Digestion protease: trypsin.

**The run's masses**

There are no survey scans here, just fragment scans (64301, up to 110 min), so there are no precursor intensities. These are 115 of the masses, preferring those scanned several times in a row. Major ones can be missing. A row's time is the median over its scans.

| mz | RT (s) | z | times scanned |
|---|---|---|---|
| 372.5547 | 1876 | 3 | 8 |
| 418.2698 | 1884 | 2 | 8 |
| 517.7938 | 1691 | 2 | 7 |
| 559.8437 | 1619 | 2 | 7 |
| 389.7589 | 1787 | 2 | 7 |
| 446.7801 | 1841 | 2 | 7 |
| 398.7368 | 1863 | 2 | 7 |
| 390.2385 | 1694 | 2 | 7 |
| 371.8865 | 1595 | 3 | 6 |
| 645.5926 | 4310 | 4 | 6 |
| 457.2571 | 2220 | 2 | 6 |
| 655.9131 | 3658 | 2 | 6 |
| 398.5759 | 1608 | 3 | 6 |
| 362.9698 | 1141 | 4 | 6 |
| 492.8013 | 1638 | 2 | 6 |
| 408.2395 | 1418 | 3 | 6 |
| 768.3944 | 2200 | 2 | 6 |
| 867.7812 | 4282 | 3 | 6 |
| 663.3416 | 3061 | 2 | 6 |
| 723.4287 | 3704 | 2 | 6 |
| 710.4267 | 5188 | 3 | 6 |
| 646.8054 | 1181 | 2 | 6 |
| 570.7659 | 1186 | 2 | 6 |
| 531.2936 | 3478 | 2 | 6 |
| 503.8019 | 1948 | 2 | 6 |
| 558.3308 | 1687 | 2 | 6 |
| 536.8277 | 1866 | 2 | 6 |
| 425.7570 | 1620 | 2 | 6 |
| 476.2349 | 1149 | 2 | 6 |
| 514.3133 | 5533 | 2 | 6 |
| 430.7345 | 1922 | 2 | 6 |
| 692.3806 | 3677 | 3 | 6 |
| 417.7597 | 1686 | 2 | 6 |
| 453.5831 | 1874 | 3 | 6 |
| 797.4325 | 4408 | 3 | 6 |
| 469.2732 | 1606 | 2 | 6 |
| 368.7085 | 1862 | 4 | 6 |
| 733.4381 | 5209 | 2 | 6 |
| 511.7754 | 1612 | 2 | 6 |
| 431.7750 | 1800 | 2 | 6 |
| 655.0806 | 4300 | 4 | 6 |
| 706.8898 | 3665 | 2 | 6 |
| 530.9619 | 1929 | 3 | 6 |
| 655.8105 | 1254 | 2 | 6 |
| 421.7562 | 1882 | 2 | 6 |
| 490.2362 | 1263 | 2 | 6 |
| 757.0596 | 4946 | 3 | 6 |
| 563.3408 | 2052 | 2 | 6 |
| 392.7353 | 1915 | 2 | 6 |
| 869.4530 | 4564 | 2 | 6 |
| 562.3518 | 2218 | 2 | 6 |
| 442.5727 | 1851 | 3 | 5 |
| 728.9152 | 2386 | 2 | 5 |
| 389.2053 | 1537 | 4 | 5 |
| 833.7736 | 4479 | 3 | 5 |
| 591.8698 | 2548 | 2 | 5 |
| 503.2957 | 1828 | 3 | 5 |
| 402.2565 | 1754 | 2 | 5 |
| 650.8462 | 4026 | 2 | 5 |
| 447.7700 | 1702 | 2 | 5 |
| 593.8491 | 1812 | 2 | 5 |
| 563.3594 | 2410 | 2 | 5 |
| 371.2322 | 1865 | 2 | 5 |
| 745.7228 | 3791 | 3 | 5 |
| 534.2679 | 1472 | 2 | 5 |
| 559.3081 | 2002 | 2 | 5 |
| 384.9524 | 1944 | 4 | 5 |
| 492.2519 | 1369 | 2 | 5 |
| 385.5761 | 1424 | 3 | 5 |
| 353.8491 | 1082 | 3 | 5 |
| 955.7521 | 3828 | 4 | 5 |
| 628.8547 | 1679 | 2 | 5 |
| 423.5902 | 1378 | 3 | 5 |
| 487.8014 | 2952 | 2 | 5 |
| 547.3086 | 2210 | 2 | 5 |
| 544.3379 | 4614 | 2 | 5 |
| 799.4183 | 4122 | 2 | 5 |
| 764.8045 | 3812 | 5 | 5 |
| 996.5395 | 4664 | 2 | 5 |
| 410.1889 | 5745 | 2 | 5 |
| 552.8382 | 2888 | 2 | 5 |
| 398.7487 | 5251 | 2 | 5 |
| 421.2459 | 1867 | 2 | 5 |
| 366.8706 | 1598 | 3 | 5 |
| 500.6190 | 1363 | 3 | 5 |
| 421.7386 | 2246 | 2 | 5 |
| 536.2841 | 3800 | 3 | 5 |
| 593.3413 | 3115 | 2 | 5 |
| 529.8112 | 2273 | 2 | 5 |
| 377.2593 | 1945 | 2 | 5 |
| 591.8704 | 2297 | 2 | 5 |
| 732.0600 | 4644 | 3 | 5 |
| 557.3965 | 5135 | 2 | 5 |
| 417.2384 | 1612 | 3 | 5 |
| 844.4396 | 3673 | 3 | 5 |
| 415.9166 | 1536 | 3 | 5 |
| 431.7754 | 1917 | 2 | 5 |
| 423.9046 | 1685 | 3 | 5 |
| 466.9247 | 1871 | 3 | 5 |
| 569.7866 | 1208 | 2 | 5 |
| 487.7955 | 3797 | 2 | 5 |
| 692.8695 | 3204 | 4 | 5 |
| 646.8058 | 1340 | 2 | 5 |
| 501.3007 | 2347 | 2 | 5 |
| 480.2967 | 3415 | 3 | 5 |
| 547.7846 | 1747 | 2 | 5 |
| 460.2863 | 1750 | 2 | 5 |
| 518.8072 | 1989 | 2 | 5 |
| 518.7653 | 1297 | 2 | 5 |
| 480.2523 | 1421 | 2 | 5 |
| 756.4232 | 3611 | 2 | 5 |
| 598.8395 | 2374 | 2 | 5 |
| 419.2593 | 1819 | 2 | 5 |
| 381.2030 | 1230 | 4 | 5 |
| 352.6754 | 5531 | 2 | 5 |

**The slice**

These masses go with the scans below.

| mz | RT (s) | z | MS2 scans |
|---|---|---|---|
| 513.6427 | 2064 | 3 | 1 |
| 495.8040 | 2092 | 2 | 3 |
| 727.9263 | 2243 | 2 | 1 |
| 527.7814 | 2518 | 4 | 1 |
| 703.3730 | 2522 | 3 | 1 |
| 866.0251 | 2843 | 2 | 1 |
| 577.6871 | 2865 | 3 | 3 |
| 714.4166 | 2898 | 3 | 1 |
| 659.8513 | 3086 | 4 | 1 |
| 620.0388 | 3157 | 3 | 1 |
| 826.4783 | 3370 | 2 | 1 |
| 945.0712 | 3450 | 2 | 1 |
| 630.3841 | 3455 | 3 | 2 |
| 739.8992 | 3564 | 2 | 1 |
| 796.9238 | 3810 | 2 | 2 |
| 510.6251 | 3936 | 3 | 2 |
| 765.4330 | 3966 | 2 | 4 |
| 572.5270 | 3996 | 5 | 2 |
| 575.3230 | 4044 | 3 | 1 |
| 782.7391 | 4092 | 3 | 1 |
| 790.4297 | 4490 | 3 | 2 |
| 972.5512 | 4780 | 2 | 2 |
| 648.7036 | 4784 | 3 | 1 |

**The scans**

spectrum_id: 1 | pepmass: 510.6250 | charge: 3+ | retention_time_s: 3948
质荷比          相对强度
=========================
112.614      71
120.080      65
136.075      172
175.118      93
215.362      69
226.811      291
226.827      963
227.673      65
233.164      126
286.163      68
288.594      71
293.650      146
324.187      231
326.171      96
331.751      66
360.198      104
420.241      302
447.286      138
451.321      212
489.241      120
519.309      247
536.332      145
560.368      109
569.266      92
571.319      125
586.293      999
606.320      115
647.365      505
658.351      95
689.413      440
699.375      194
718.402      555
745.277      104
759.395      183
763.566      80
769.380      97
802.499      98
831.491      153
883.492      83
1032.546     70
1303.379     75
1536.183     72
Annotated peaks: y_5+ 586.293 | b_4+ 718.402 | b_3+ 647.365 | b_1+ 420.241 | b_2+ 519.309 | y_6+ 699.375 | b_5+ 831.491 | y_5++ 293.650 | y_4+ 489.241 | y_3+ 360.198 | y_1+ 175.118 | y_5-NH3+ 569.266 | y_8+ 883.492
Call: (tmtpro)-DVQALLPENAR
How sure: 0.99

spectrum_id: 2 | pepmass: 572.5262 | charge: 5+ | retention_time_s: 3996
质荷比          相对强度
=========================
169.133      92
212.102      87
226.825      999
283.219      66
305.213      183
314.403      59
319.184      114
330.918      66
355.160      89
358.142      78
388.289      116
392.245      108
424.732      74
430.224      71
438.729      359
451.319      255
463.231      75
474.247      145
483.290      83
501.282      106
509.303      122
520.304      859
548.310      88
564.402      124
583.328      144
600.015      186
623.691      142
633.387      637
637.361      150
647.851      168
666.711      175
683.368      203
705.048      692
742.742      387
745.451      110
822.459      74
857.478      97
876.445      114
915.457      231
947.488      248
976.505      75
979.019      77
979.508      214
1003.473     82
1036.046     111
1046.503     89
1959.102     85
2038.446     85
Annotated peaks: b_2+ 520.304 | y_13+++ 705.048 | b_3+ 633.387 | y_14+++ 742.742 | y_1+ 451.319 | y_9++ 683.368 | y_10+++ 600.015 | tag ion 305.213 | y_12+++ 666.711 | y_8++ 647.851 | y_7++ 583.328 | y_11+++ 623.691 | b_1+ 392.245 | y_5++ 483.290
Call: (tmtpro)-SQILDEAK(tmtpro)AEAEQERTK(tmtpro)
How sure: 0.99

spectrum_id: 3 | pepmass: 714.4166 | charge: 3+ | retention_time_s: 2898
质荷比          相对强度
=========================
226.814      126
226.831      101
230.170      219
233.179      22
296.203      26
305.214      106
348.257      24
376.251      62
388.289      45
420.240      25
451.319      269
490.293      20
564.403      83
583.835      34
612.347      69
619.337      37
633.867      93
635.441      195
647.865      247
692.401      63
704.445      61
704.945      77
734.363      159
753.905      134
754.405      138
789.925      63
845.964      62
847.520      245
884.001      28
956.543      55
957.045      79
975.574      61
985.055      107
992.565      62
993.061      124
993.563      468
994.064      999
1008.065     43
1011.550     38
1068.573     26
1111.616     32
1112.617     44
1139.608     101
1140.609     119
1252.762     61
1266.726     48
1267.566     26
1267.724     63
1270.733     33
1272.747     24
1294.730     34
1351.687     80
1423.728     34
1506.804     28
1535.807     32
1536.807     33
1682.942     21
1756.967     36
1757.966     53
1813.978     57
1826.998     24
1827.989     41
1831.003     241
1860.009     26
Annotated peaks: y_1+ 451.319 | b_7++ 647.865 | y_5+ 847.520 | y_3+ 635.441 | b_4+ 734.363 | b_9++ iso1 754.405 | b_9++ 753.905 | tag ion 305.214 | y_2+ 564.403 | y_8++ iso1 704.945 | b_6++ 612.347 | a_7+ iso1 1267.724 | b_1+ 376.251 | b_11++ 845.964 | y_7+ 975.574 | y_8++ 704.445 | a_7+ 1266.726 | b_3+ 619.337 | b_7+ 1294.730 | b_5++ 583.835 | b_9+ 1506.804 | a_1+ 348.257 | b_2+ 490.293
Call: (tmtpro)-ANEDK(tmtpro)GAPDAIK(tmtpro)
How sure: 0.99

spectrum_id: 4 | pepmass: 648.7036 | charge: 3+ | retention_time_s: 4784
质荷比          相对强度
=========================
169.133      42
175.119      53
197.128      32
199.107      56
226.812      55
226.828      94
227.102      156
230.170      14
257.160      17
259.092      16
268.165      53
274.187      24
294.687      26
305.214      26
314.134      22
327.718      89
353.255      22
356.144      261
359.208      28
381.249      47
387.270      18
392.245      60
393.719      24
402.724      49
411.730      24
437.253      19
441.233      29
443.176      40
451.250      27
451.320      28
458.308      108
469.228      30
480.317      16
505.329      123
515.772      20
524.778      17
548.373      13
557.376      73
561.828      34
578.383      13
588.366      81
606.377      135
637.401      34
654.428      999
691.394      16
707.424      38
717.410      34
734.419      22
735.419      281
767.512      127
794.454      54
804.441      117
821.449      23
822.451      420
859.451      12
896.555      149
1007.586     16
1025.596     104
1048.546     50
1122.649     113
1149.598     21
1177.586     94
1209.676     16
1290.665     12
Annotated peaks: y_6+ 654.428 | b_5+ 822.451 | b_4+ 735.419 | internal-PEE 356.144 | internal-PE 227.102 | y_8+ 896.555 | b_3+ 606.377 | y_7+ 767.512 | b_2+ 505.329 | b_5-H2O+ 804.441 | y_10+ 1122.649 | y_4+ 458.308 | y_9+ 1025.596 | b_8+ 1177.586 | y_6++ 327.718 | b_3-H2O+ 588.366 | y_5+ 557.376 | b_1+ 392.245 | internal-PE-CO 199.107 | a_5+ 794.454 | internal-PVA 268.165 | y_1+ 175.119 | b_7+ 1048.546 | internal-IPVA 381.249 | internal-PV-CO 169.133 | internal-ESPE 443.176 | a_4+ 707.424 | y_10++ 561.828 | y_6-NH3+ 637.401 | b_4-H2O+ 717.410 | internal-PV 197.128 | internal-PEEI 469.228 | tag ion 305.214 | y_2+ 274.187 | internal-ESP 314.134 | a_8+ 1149.598 | y_3+ 387.270 | y_2-NH3+ 257.160 | y_11+ 1209.676 | internal-PVALV 480.317 | internal-EE 259.092 | y_9-H2O+ 1007.586 | a_3+ 578.383 | b_9+ 1290.665
Call: (tmtpro)-SLTESPEEIPVALVR
How sure: 0.99

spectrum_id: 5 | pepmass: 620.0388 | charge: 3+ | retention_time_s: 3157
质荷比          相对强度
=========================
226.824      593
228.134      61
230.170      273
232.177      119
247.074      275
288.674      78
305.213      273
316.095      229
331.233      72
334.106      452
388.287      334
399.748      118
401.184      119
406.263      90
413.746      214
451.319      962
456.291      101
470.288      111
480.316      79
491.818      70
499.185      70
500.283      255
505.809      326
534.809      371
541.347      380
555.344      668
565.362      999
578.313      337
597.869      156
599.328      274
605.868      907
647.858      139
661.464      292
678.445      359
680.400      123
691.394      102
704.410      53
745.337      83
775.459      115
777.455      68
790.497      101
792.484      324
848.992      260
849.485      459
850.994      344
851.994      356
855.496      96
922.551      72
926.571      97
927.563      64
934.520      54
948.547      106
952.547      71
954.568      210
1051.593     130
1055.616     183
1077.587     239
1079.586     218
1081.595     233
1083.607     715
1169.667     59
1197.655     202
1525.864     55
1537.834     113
Annotated peaks: y_1+ 451.319 | b_6++ 534.809 | y_3+ 661.464 | b_7++ 599.328 | tag ion 305.213 | b_4++ 413.746 | b_7+ 1197.655 | b_8++ 647.858 | b_6-NH3+ 1051.593 | b_5++ 470.288 | y_4+ 790.497 | b_2++ 288.674 | b_5-NH3+ 922.551 | y_3++ 331.233
Call: (tmtpro)-RDIHLEEPIK(tmtpro)
How sure: 0.99

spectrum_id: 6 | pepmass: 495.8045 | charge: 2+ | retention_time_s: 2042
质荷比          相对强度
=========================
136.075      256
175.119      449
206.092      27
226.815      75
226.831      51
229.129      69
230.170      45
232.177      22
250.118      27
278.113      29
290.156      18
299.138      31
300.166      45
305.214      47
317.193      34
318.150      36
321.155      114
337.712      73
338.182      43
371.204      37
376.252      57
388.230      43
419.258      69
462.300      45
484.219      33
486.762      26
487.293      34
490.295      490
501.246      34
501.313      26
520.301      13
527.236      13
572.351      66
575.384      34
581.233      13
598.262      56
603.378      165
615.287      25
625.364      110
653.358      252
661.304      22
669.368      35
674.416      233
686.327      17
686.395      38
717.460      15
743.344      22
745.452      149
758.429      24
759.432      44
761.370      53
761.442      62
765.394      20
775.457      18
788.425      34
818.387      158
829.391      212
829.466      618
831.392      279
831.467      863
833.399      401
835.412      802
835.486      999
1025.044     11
Annotated peaks: b_2+ 490.295 | y_1+ 175.119 | b_4+ 674.416 | b_3+ 603.378 | b_5+ 745.452 | b_1+ 419.258 | y_2-NH3+ 229.129 | y_6+ 572.351 | tag ion 305.214 | y_3-NH3+ 300.166 | a_2+ 462.300 | y_4+ 388.230 | y_4-NH3+ 371.204 | y_3+ 317.193 | a_3+ 575.384 | p-NH3++ 487.293 | y_5+ 501.313 | a_5+ 717.460
Call: (tmtpro)-NAIAAAR
How sure: 0.99

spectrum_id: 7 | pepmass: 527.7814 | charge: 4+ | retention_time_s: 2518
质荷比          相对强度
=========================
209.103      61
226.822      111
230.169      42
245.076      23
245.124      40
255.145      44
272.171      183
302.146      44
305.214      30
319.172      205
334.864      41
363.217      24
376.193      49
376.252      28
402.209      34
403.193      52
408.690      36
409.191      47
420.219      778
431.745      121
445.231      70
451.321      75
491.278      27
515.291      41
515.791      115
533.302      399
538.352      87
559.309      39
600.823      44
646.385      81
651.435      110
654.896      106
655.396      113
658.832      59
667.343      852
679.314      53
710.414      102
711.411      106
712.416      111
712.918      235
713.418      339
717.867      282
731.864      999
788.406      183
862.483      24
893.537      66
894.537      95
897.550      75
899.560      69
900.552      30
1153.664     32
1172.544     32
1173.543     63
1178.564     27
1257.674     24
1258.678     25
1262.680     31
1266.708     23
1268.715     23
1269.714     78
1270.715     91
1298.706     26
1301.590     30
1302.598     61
Annotated peaks: b_10++ 731.864 | b_9++ 667.343 | y_4+ 420.219 | y_5+ 533.302 | y_3+ 319.172 | b_11++ 788.406 | b_4++ 431.745 | b_6++ 515.791 | y_6+ 646.385 | b_9+++ 445.231 | b_9-NH3++ 658.832 | y_4-NH3+ 403.193 | y_3-NH3+ 302.146 | b_8-H2O++ 600.823 | y_5-H2O+ 515.291 | y_2-NH3+ 245.124 | b_7++ 559.309 | y_4-H2O+ 402.209 | tag ion 305.214 | b_3++ 363.217 | b_4+ 862.483 | internal-DE 245.076
Call: (tmtpro)-TYRHPASTDELITGSR
How sure: 0.99

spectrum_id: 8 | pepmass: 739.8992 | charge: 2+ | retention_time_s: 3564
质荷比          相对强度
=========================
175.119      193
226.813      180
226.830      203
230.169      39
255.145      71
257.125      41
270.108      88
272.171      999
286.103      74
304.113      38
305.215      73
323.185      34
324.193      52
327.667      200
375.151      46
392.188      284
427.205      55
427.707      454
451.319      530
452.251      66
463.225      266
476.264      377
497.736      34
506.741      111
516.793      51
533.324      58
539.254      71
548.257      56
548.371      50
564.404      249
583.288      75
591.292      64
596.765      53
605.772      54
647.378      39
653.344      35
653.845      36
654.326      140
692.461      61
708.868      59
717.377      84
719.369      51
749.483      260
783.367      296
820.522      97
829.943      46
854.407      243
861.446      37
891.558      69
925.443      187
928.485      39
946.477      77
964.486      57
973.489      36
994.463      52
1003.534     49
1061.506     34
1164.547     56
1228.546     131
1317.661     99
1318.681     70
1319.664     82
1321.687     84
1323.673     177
Annotated peaks: y_4+ 476.264 | y_1+ 175.119 | y_9+ 946.477 | tag ion 305.215 | y_5+ 591.292 | b_2+ 533.324 | b_7+ 1003.534 | y_10+ 1061.506
Call: (tmtpro)-LDQAGVN(deam)GIMR
How sure: 0.45

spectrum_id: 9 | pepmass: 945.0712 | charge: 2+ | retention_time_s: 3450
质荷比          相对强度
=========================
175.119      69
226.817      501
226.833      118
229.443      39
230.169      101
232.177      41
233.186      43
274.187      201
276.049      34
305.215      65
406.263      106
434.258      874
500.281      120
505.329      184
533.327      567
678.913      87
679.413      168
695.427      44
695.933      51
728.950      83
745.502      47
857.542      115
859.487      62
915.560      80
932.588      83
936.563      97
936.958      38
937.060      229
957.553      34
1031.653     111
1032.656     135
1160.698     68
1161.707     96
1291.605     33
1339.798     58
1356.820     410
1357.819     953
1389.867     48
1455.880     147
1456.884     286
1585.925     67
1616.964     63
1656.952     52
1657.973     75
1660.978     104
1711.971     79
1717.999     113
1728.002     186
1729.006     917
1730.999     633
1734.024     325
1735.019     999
Annotated peaks: b_1+ 434.258 | b_2+ 533.327 | y_9+ 1356.820 | y_2+ 274.187 | a_2+ 505.329 | y_10+ 1455.880 | y_6+ iso1 1032.656 | y_4+ 500.281 | internal-PVEVK(tmtpro) 857.542 | y_6+ 1031.653 | a_1+ 406.263 | p-NH3++ 936.563 | y_7+ iso1 1161.707 | y_9++ 678.913 | y_5+ 932.588 | y_5-NH3+ 915.560 | y_1+ 175.119 | y_7+ 1160.698 | tag ion 305.215 | y_9-NH3+ 1339.798 | b_7++ iso1 695.933 | b_7+ 1389.867 | b_7++ 695.427 | b_6+ 957.553
Call: (tmtpro)-EVPVEVK(tmtpro)PEVR
How sure: 0.99

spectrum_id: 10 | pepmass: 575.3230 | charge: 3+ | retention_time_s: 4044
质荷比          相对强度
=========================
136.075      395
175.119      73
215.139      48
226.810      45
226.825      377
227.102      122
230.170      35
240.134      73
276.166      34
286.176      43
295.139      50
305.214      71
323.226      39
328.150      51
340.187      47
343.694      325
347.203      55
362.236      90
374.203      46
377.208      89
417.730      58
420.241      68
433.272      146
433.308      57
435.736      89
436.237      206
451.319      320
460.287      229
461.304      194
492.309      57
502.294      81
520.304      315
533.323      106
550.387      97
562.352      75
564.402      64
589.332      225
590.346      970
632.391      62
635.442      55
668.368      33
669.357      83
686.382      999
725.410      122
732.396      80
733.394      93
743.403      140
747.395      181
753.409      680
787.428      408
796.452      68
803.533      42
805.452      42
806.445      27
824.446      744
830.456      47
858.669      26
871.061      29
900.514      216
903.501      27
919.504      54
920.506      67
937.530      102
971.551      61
Annotated peaks: y_6+ 686.382 | b_3+ 590.346 | b_5+ 824.446 | b_4+ 753.409 | y_7+ 787.428 | Y immonium 136.075 | y_6++ 343.694 | y_4+ 460.287 | y_5+ 589.332 | y_8+ 900.514 | b_2+ 461.304 | internal-PE 227.102 | a_4+ 725.410 | b_6+ 937.530 | b_1+ 362.236 | y_6-NH3+ 669.357 | a_3+ 562.352 | y_1+ 175.119 | tag ion 305.214 | a_5+ 796.452 | y_9+ 971.551 | a_2+ 433.308 | y_3+ 347.203 | internal-TPE 328.150 | internal-IT 215.139 | internal-PEI 340.187 | internal-AIT 286.176 | y_2+ 276.166 | y_6-H2O+ 668.368
Call: (tmtpro)-GVEYAITPEIATR
How sure: 0.99

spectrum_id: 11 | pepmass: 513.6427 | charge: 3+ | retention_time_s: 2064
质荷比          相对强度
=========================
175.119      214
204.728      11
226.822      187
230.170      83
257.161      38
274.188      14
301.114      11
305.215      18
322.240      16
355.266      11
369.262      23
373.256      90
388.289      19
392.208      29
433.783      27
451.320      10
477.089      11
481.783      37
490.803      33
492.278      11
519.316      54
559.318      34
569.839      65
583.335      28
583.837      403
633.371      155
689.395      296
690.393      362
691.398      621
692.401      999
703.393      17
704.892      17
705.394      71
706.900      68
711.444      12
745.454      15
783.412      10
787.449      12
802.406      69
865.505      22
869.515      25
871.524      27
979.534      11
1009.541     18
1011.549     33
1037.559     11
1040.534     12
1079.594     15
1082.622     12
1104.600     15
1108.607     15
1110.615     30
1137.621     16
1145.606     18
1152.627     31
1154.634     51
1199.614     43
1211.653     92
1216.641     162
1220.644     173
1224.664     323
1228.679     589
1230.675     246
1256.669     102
Annotated peaks: b_5++ 583.837 | y_1+ 175.119 | b_6++ 633.371 | y_3+ 373.256 | y_7+ 802.406 | b_4++ 519.316 | y_2-NH3+ 257.161 | y_5+ 559.318 | b_3++ 490.803 | b_2++ 433.783 | b_1++ 369.262 | tag ion 305.215 | y_2+ 274.188
Call: (tmtpro)-K(tmtpro)ENGEVVR
How sure: 0.99

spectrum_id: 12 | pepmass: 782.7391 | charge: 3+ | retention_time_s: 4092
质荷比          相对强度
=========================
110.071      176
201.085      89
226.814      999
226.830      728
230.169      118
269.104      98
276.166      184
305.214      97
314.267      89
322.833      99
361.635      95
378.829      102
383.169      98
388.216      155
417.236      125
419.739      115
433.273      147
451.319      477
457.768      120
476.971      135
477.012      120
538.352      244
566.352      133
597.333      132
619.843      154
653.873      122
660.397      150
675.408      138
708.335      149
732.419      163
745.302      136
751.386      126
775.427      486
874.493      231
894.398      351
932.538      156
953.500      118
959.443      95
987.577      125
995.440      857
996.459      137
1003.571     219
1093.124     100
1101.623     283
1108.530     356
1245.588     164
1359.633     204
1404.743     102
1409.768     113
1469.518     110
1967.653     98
Annotated peaks: y_9+ 995.440 | b_4+ 775.427 | y_10+ 1108.530 | y_8+ 894.398 | b_7+ 1101.623 | b_5+ 874.493 | y_12+ 1359.633 | y_2+ 276.166 | H immonium 110.071 | y_11+ 1245.588 | b_8++ 619.843 | b_3+ 660.397 | y_6+ 708.335 | b_1+ 433.273 | b_6+ 987.577 | tag ion 305.214
Call: (tmtpro)-QQVDVINHLTGEAMTETR
How sure: 0.99
Likely also present: (tmtpro)-AAGLDTVAYEVDYHSK(tmtpro), 3+, precursor 783.09. Ions: y_1+ 451.319 | y_2+ 538.352 | y_3+ 675.408 | b_5+ 732.419 | b_7+ 932.538 | y_5+ 953.500 | b_8+ 1003.571

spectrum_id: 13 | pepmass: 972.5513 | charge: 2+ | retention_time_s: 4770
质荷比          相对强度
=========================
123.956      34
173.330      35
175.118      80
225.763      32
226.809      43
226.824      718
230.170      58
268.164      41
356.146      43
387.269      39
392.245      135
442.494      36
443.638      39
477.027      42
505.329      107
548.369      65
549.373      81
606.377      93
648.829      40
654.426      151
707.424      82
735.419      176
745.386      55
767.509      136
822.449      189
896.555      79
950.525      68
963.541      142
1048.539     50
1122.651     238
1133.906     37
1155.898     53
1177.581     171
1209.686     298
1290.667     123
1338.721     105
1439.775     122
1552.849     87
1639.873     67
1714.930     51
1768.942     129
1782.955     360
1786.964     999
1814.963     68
The same neutral mass as scan 4, in a different charge state and at about the same time. The peaks in common include scan 4's b_9+, y_1+, y_3+, y_6+, y_7+, y_8+, y_10+ and y_11+.
Annotated peaks: y_11+ 1209.686 | y_10+ 1122.651 | b_5+ 822.449 | b_4+ 735.419 | b_8+ 1177.581 | y_6+ 654.426 | p-H2O++ 963.541 | y_7+ 767.509 | b_1+ 392.245 | b_9+ 1290.667 | y_13+ 1439.775 | b_2+ 505.329 | y_12+ 1338.721 | b_3+ 606.377 | y_14+ 1552.849 | a_4+ 707.424 | y_1+ 175.118 | y_8+ 896.555 | b_7+ 1048.539 | internal-PEE 356.146 | internal-PVA 268.164 | y_3+ 387.269
Call: (tmtpro)-SLTESPEEIPVALVR
How sure: 0.99

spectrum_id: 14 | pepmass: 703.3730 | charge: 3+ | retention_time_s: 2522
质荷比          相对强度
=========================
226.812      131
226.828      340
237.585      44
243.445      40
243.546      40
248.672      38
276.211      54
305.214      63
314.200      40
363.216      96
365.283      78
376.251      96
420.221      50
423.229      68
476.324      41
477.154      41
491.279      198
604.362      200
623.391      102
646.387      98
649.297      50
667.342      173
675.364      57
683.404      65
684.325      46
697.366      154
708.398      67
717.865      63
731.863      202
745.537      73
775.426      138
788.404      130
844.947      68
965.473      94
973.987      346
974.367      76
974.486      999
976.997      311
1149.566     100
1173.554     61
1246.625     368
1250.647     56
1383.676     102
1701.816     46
The same neutral mass as scan 7, at another charge and at about the same time. The peaks in common include that scan's b_3++, b_9++, b_10++, b_11++, y_4+ and y_6+.
Annotated peaks: y_9-NH3+ 974.486 | y_12+ 1246.625 | b_10++ 731.863 | b_9++ 667.342 | p-H2O+++ 697.366 | y_7+ 775.426 | b_11++ 788.404 | y_13+ 1383.676 | y_11+ 1149.566 | y_6+ 646.387 | b_3++ 363.216 | b_12++ 844.947 | b_4-NH3++ 423.229 | b_3-NH3+ 708.398 | tag ion 305.214 | y_4+ 420.221
Call: (tmtpro)-TYRHPASTDELITGSR
How sure: 0.90

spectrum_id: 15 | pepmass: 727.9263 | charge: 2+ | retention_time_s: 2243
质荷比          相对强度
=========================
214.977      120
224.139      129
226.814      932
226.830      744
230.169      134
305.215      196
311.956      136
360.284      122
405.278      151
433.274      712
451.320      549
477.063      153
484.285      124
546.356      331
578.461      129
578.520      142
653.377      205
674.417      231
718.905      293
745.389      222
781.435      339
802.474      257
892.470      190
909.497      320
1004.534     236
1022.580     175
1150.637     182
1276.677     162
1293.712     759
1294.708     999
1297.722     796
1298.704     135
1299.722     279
Annotated peaks: b_2+ 433.274 | y_1+ 451.320 | y_5+ 781.435 | b_3+ 546.356 | y_6+ 909.497 | b_6+ 802.474 | b_8+ 1004.534 | b_4+ 674.417 | y_3+ 653.377 | tag ion 305.215 | y_6-NH3+ 892.470 | y_7+ 1022.580 | a_2+ 405.278
Call: (tmtpro)-GALQAGSDK(tmtpro)
How sure: 0.99

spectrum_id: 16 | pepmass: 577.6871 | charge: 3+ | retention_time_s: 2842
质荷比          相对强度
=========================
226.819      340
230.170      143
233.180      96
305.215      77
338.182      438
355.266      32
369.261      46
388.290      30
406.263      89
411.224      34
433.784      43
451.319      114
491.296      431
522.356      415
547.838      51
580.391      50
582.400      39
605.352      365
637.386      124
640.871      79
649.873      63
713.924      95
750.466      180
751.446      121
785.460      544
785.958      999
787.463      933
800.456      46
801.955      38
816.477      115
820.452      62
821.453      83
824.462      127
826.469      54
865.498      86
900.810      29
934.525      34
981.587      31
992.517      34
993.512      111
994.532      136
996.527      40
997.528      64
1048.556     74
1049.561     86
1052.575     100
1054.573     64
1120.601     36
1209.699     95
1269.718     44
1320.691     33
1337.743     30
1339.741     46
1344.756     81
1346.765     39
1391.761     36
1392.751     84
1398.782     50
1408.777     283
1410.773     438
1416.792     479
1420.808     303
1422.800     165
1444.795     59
Annotated peaks: b_3++ 491.296 | y_2+ 522.356 | b_5++ 605.352 | y_4+ 750.466 | y_6+ 994.532 | y_3+ 637.386 | y_1+ 451.319 | b_5+ 1209.699 | y_5+ 865.498 | b_6++ 640.871 | tag ion 305.215 | b_4++ 547.838 | b_1++ 369.261 | b_2++ 433.784 | b_3+ 981.587
Call: (tmtpro)-K(tmtpro)EDLDAK(tmtpro)
How sure: 0.99

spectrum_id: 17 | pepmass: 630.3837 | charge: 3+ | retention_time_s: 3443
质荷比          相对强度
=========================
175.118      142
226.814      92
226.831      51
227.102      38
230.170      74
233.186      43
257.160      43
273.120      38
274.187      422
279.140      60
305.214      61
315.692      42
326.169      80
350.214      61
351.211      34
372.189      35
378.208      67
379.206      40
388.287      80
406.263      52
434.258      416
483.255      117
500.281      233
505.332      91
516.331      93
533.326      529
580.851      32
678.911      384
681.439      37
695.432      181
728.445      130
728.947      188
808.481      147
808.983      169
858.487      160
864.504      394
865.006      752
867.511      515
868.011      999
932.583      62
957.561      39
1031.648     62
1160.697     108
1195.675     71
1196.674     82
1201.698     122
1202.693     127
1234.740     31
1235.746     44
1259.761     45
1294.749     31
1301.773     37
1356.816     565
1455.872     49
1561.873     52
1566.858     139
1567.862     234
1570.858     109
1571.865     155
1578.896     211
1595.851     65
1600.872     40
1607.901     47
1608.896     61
The same neutral mass as scan 9, at another charge and at about the same time. The peaks in common include that scan's y_2+, y_4+, y_5+, y_6+, y_7+, y_9+, y_9++ and y_10+.
Annotated peaks: y_9+ 1356.816 | b_2+ 533.326 | y_2+ 274.187 | b_1+ 434.258 | y_9++ 678.911 | y_4+ 500.281 | y_10++ iso1 728.947 | b_7++ 695.432 | b_9++ iso1 808.983 | b_5+ 858.487 | b_9++ 808.481 | y_1+ 175.118 | y_10++ 728.445 | y_4-NH3+ 483.255 | y_7+ 1160.697 | y_6++ 516.331 | a_2+ 505.332 | internal-PVE 326.169 | y_5+ 932.583 | y_6+ 1031.648 | tag ion 305.214 | a_1+ 406.263 | y_10+ 1455.872 | y_8+ 1259.761 | y_2-NH3+ 257.160 | b_6+ 957.561 | internal-PE 227.102 | y_7++ 580.851
Call: (tmtpro)-EVPVEVK(tmtpro)PEVR
How sure: 0.99

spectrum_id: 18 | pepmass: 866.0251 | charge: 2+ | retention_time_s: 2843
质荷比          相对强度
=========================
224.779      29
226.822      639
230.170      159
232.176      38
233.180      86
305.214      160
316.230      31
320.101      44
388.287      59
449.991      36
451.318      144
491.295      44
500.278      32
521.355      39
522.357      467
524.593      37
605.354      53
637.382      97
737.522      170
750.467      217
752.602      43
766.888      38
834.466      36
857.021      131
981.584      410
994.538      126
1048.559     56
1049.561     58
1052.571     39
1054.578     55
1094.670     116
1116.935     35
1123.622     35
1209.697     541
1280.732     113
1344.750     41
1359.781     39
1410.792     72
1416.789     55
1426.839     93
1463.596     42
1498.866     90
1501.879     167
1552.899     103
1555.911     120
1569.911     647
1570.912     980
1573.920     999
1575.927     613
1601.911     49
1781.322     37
Same neutral mass as scan 16, at another charge and at about the same time. Shared peaks include scan 16's b_3+, b_5+, b_5++, y_1+, y_2+, y_3+, y_4+ and y_6+.
Annotated peaks: b_5+ 1209.697 | y_2+ 522.357 | b_3+ 981.584 | y_4+ 750.467 | b_1+ 737.522 | tag ion 305.214 | y_1+ 451.318 | p-H2O++ 857.021 | y_6+ 994.538 | b_4+ 1094.670 | b_6+ 1280.732 | y_3+ 637.382 | b_5++ 605.354
Call: (tmtpro)-K(tmtpro)EDLDAK(tmtpro)
How sure: 0.98

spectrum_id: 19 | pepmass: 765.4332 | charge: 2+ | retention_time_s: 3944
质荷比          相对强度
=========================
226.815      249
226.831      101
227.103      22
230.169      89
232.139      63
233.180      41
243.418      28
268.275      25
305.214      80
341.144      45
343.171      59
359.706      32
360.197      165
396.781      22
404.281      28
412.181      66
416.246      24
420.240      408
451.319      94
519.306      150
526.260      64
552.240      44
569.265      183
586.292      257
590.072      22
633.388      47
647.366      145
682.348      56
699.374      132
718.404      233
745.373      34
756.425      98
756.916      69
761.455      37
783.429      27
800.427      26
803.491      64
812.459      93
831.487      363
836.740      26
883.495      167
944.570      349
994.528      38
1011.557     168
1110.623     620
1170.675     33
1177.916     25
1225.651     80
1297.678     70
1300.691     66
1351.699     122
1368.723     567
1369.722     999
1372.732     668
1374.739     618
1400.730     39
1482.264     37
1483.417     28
Same neutral mass as scan 1, in a different charge state and at about the same time. The peaks in common include that scan's b_2+, b_3+, b_4+, b_5+, y_3+, y_5+, y_6+ and y_8+.
Annotated peaks: y_10+ 1110.623 | b_1+ 420.240 | b_5+ 831.487 | b_6+ 944.570 | y_5+ 586.292 | b_4+ 718.404 | y_5-NH3+ 569.265 | y_9+ 1011.557 | y_8+ 883.495 | y_3+ 360.197 | b_2+ 519.306 | b_3+ 647.366 | y_6+ 699.374 | p-H2O++ 756.425 | y_7+ 812.459 | tag ion 305.214 | p-NH3++ 756.916 | internal-PENA 412.181 | a_5+ 803.491 | y_3-NH3+ 343.171 | y_6-NH3+ 682.348 | internal-PEN 341.144 | y_9-NH3+ 994.528 | b_8+ 1170.675 | internal-PE 227.103
Call: (tmtpro)-DVQALLPENAR
How sure: 0.99

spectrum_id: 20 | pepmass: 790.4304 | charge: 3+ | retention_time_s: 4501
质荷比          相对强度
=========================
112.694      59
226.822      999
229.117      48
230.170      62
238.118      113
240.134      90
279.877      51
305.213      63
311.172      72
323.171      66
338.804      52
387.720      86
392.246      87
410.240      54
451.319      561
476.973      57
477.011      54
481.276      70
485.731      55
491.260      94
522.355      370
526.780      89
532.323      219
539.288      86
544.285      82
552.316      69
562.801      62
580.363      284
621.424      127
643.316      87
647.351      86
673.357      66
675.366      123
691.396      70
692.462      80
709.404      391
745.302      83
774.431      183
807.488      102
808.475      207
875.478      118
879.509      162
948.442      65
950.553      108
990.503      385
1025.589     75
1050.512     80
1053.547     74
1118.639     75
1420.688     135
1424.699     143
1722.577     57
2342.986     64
Annotated peaks: y_1+ 451.319 | b_7+ 990.503 | y_2+ 522.355 | b_5+ 774.431 | y_3+ 621.424 | b_4+ 675.366 | b_6+ 875.478 | y_5+ 807.488 | b_1+ 392.246 | y_4+ 692.462 | y_7+ 1025.589 | tag ion 305.213
Call: (tmtpro)-SPEGVTDPSAVAFDAVAK(tmtpro)
How sure: 0.99

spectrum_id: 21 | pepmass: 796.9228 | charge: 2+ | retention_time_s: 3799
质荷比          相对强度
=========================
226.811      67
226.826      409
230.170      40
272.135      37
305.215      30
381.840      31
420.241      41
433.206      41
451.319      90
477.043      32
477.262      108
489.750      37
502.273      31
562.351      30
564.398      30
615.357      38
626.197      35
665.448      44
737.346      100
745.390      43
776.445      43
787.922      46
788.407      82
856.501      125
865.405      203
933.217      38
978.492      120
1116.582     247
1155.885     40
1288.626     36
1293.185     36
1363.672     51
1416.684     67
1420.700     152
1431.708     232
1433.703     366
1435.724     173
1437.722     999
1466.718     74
Annotated peaks: y_9+ 1116.582 | b_5+ 865.405 | y_7+ 856.501 | b_6+ 978.492 | b_2+ 477.262 | b_4+ 737.346 | p-NH3++ 788.407 | p-H2O++ 787.922 | y_7-NH3++ 420.241 | y_5+ 615.357 | y_2-NH3+ 272.135 | y_4+ 502.273 | tag ion 305.215
Call: (tmtpro)-GDMEQIINVNR
How sure: 0.90

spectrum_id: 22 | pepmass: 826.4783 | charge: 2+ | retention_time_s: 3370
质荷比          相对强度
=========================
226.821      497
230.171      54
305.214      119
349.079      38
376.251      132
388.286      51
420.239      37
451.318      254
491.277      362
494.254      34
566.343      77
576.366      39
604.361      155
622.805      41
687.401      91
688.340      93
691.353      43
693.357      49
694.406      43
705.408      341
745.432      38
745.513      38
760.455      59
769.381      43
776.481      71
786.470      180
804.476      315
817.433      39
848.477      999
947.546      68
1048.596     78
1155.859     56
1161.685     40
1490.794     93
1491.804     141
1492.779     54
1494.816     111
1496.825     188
Annotated peaks: y_5+ 848.477 | b_2+ 491.277 | b_4+ 705.408 | b_5+ 804.476 | y_1+ 451.318 | b_5-H2O+ 786.470 | b_3+ 604.361 | b_1+ 376.251 | tag ion 305.214 | b_4-H2O+ 687.401 | y_7+ 1048.596 | y_2+ 566.343 | a_5+ 776.481 | y_6+ 947.546 | y_3+ 694.406 | y_8+ 1161.685 | a_3+ 576.366
Call: (tmtpro)-ADITVPGQDK(tmtpro)
How sure: 0.99

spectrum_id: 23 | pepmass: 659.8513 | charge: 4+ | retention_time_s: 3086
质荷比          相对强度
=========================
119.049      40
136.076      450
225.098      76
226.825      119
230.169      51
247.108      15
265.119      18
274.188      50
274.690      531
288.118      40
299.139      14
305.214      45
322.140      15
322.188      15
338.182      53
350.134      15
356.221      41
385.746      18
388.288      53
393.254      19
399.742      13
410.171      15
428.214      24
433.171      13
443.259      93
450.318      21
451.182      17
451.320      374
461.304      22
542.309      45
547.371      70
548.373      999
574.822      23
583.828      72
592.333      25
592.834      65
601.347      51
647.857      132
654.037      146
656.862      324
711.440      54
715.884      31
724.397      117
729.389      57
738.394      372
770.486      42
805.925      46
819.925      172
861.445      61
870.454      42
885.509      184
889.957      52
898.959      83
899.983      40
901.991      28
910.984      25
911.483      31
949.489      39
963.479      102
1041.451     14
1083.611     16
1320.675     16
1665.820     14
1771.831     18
Annotated peaks: y_2+ 548.373 | y_2++ 274.690 | Y immonium 136.076 | y_1+ 451.320 | b_10++ 738.394 | b_9++ 656.862 | b_5+ 885.509 | b_11++ 819.925 | b_9-H2O++ 647.857 | b_14++ 963.479 | b_5++ 443.259 | b_13++ 898.959 | b_2+ 225.098 | b_8-H2O++ 583.828 | b_8++ 592.834 | b_12-H2O++ 861.445 | b_10-H2O++ 729.389 | y_3+ 711.440 | b_3+ 338.182 | b_13-H2O++ 889.957 | tag ion 305.214 | b_7++ 542.309 | b_12++ 870.454 | b_4+ 770.486 | y_3++ 356.221 | internal-TGE 288.118 | internal-PTTQ 428.214 | b_4++ 385.746 | internal-YT 265.119 | internal-YTGE 451.182 | b_7+ 1083.611 | internal-YTG 322.140 | internal-GEY 350.134 | internal-YT-H2O 247.108
Call: SHLK(tmtpro)DPTTQYYTGEYPK(tmtpro)
How sure: 0.99

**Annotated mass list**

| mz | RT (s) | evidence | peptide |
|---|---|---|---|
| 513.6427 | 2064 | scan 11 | (tmtpro)-K(tmtpro)ENGEVVR |
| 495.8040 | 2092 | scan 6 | (tmtpro)-NAIAAAR |
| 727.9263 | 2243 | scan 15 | (tmtpro)-GALQAGSDK(tmtpro) |
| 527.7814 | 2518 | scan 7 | (tmtpro)-TYRHPASTDELITGSR |
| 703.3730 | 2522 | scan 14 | (tmtpro)-TYRHPASTDELITGSR |
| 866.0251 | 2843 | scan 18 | (tmtpro)-K(tmtpro)EDLDAK(tmtpro) |
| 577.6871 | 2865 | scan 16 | (tmtpro)-K(tmtpro)EDLDAK(tmtpro) |
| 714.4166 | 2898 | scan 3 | (tmtpro)-ANEDK(tmtpro)GAPDAIK(tmtpro) |
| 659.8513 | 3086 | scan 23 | SHLK(tmtpro)DPTTQYYTGEYPK(tmtpro) |
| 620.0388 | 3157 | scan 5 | (tmtpro)-RDIHLEEPIK(tmtpro) |
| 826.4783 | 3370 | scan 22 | (tmtpro)-ADITVPGQDK(tmtpro) |
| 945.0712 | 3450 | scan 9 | (tmtpro)-EVPVEVK(tmtpro)PEVR |
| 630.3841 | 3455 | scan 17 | (tmtpro)-EVPVEVK(tmtpro)PEVR |
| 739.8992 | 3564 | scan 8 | (tmtpro)-LDQAGVN(deam)GIMR (only a guess) |
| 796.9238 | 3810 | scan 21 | (tmtpro)-GDMEQIINVNR |
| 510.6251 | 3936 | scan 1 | (tmtpro)-DVQALLPENAR |
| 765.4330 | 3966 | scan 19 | (tmtpro)-DVQALLPENAR |
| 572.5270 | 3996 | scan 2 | (tmtpro)-SQILDEAK(tmtpro)AEAEQERTK(tmtpro) |
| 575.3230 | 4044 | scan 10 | (tmtpro)-GVEYAITPEIATR |
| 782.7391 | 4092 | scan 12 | (tmtpro)-QQVDVINHLTGEAMTETR |
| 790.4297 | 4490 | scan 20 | (tmtpro)-SPEGVTDPSAVAFDAVAK(tmtpro) |
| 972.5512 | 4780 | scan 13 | (tmtpro)-SLTESPEEIPVALVR |
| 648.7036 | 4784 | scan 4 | (tmtpro)-SLTESPEEIPVALVR |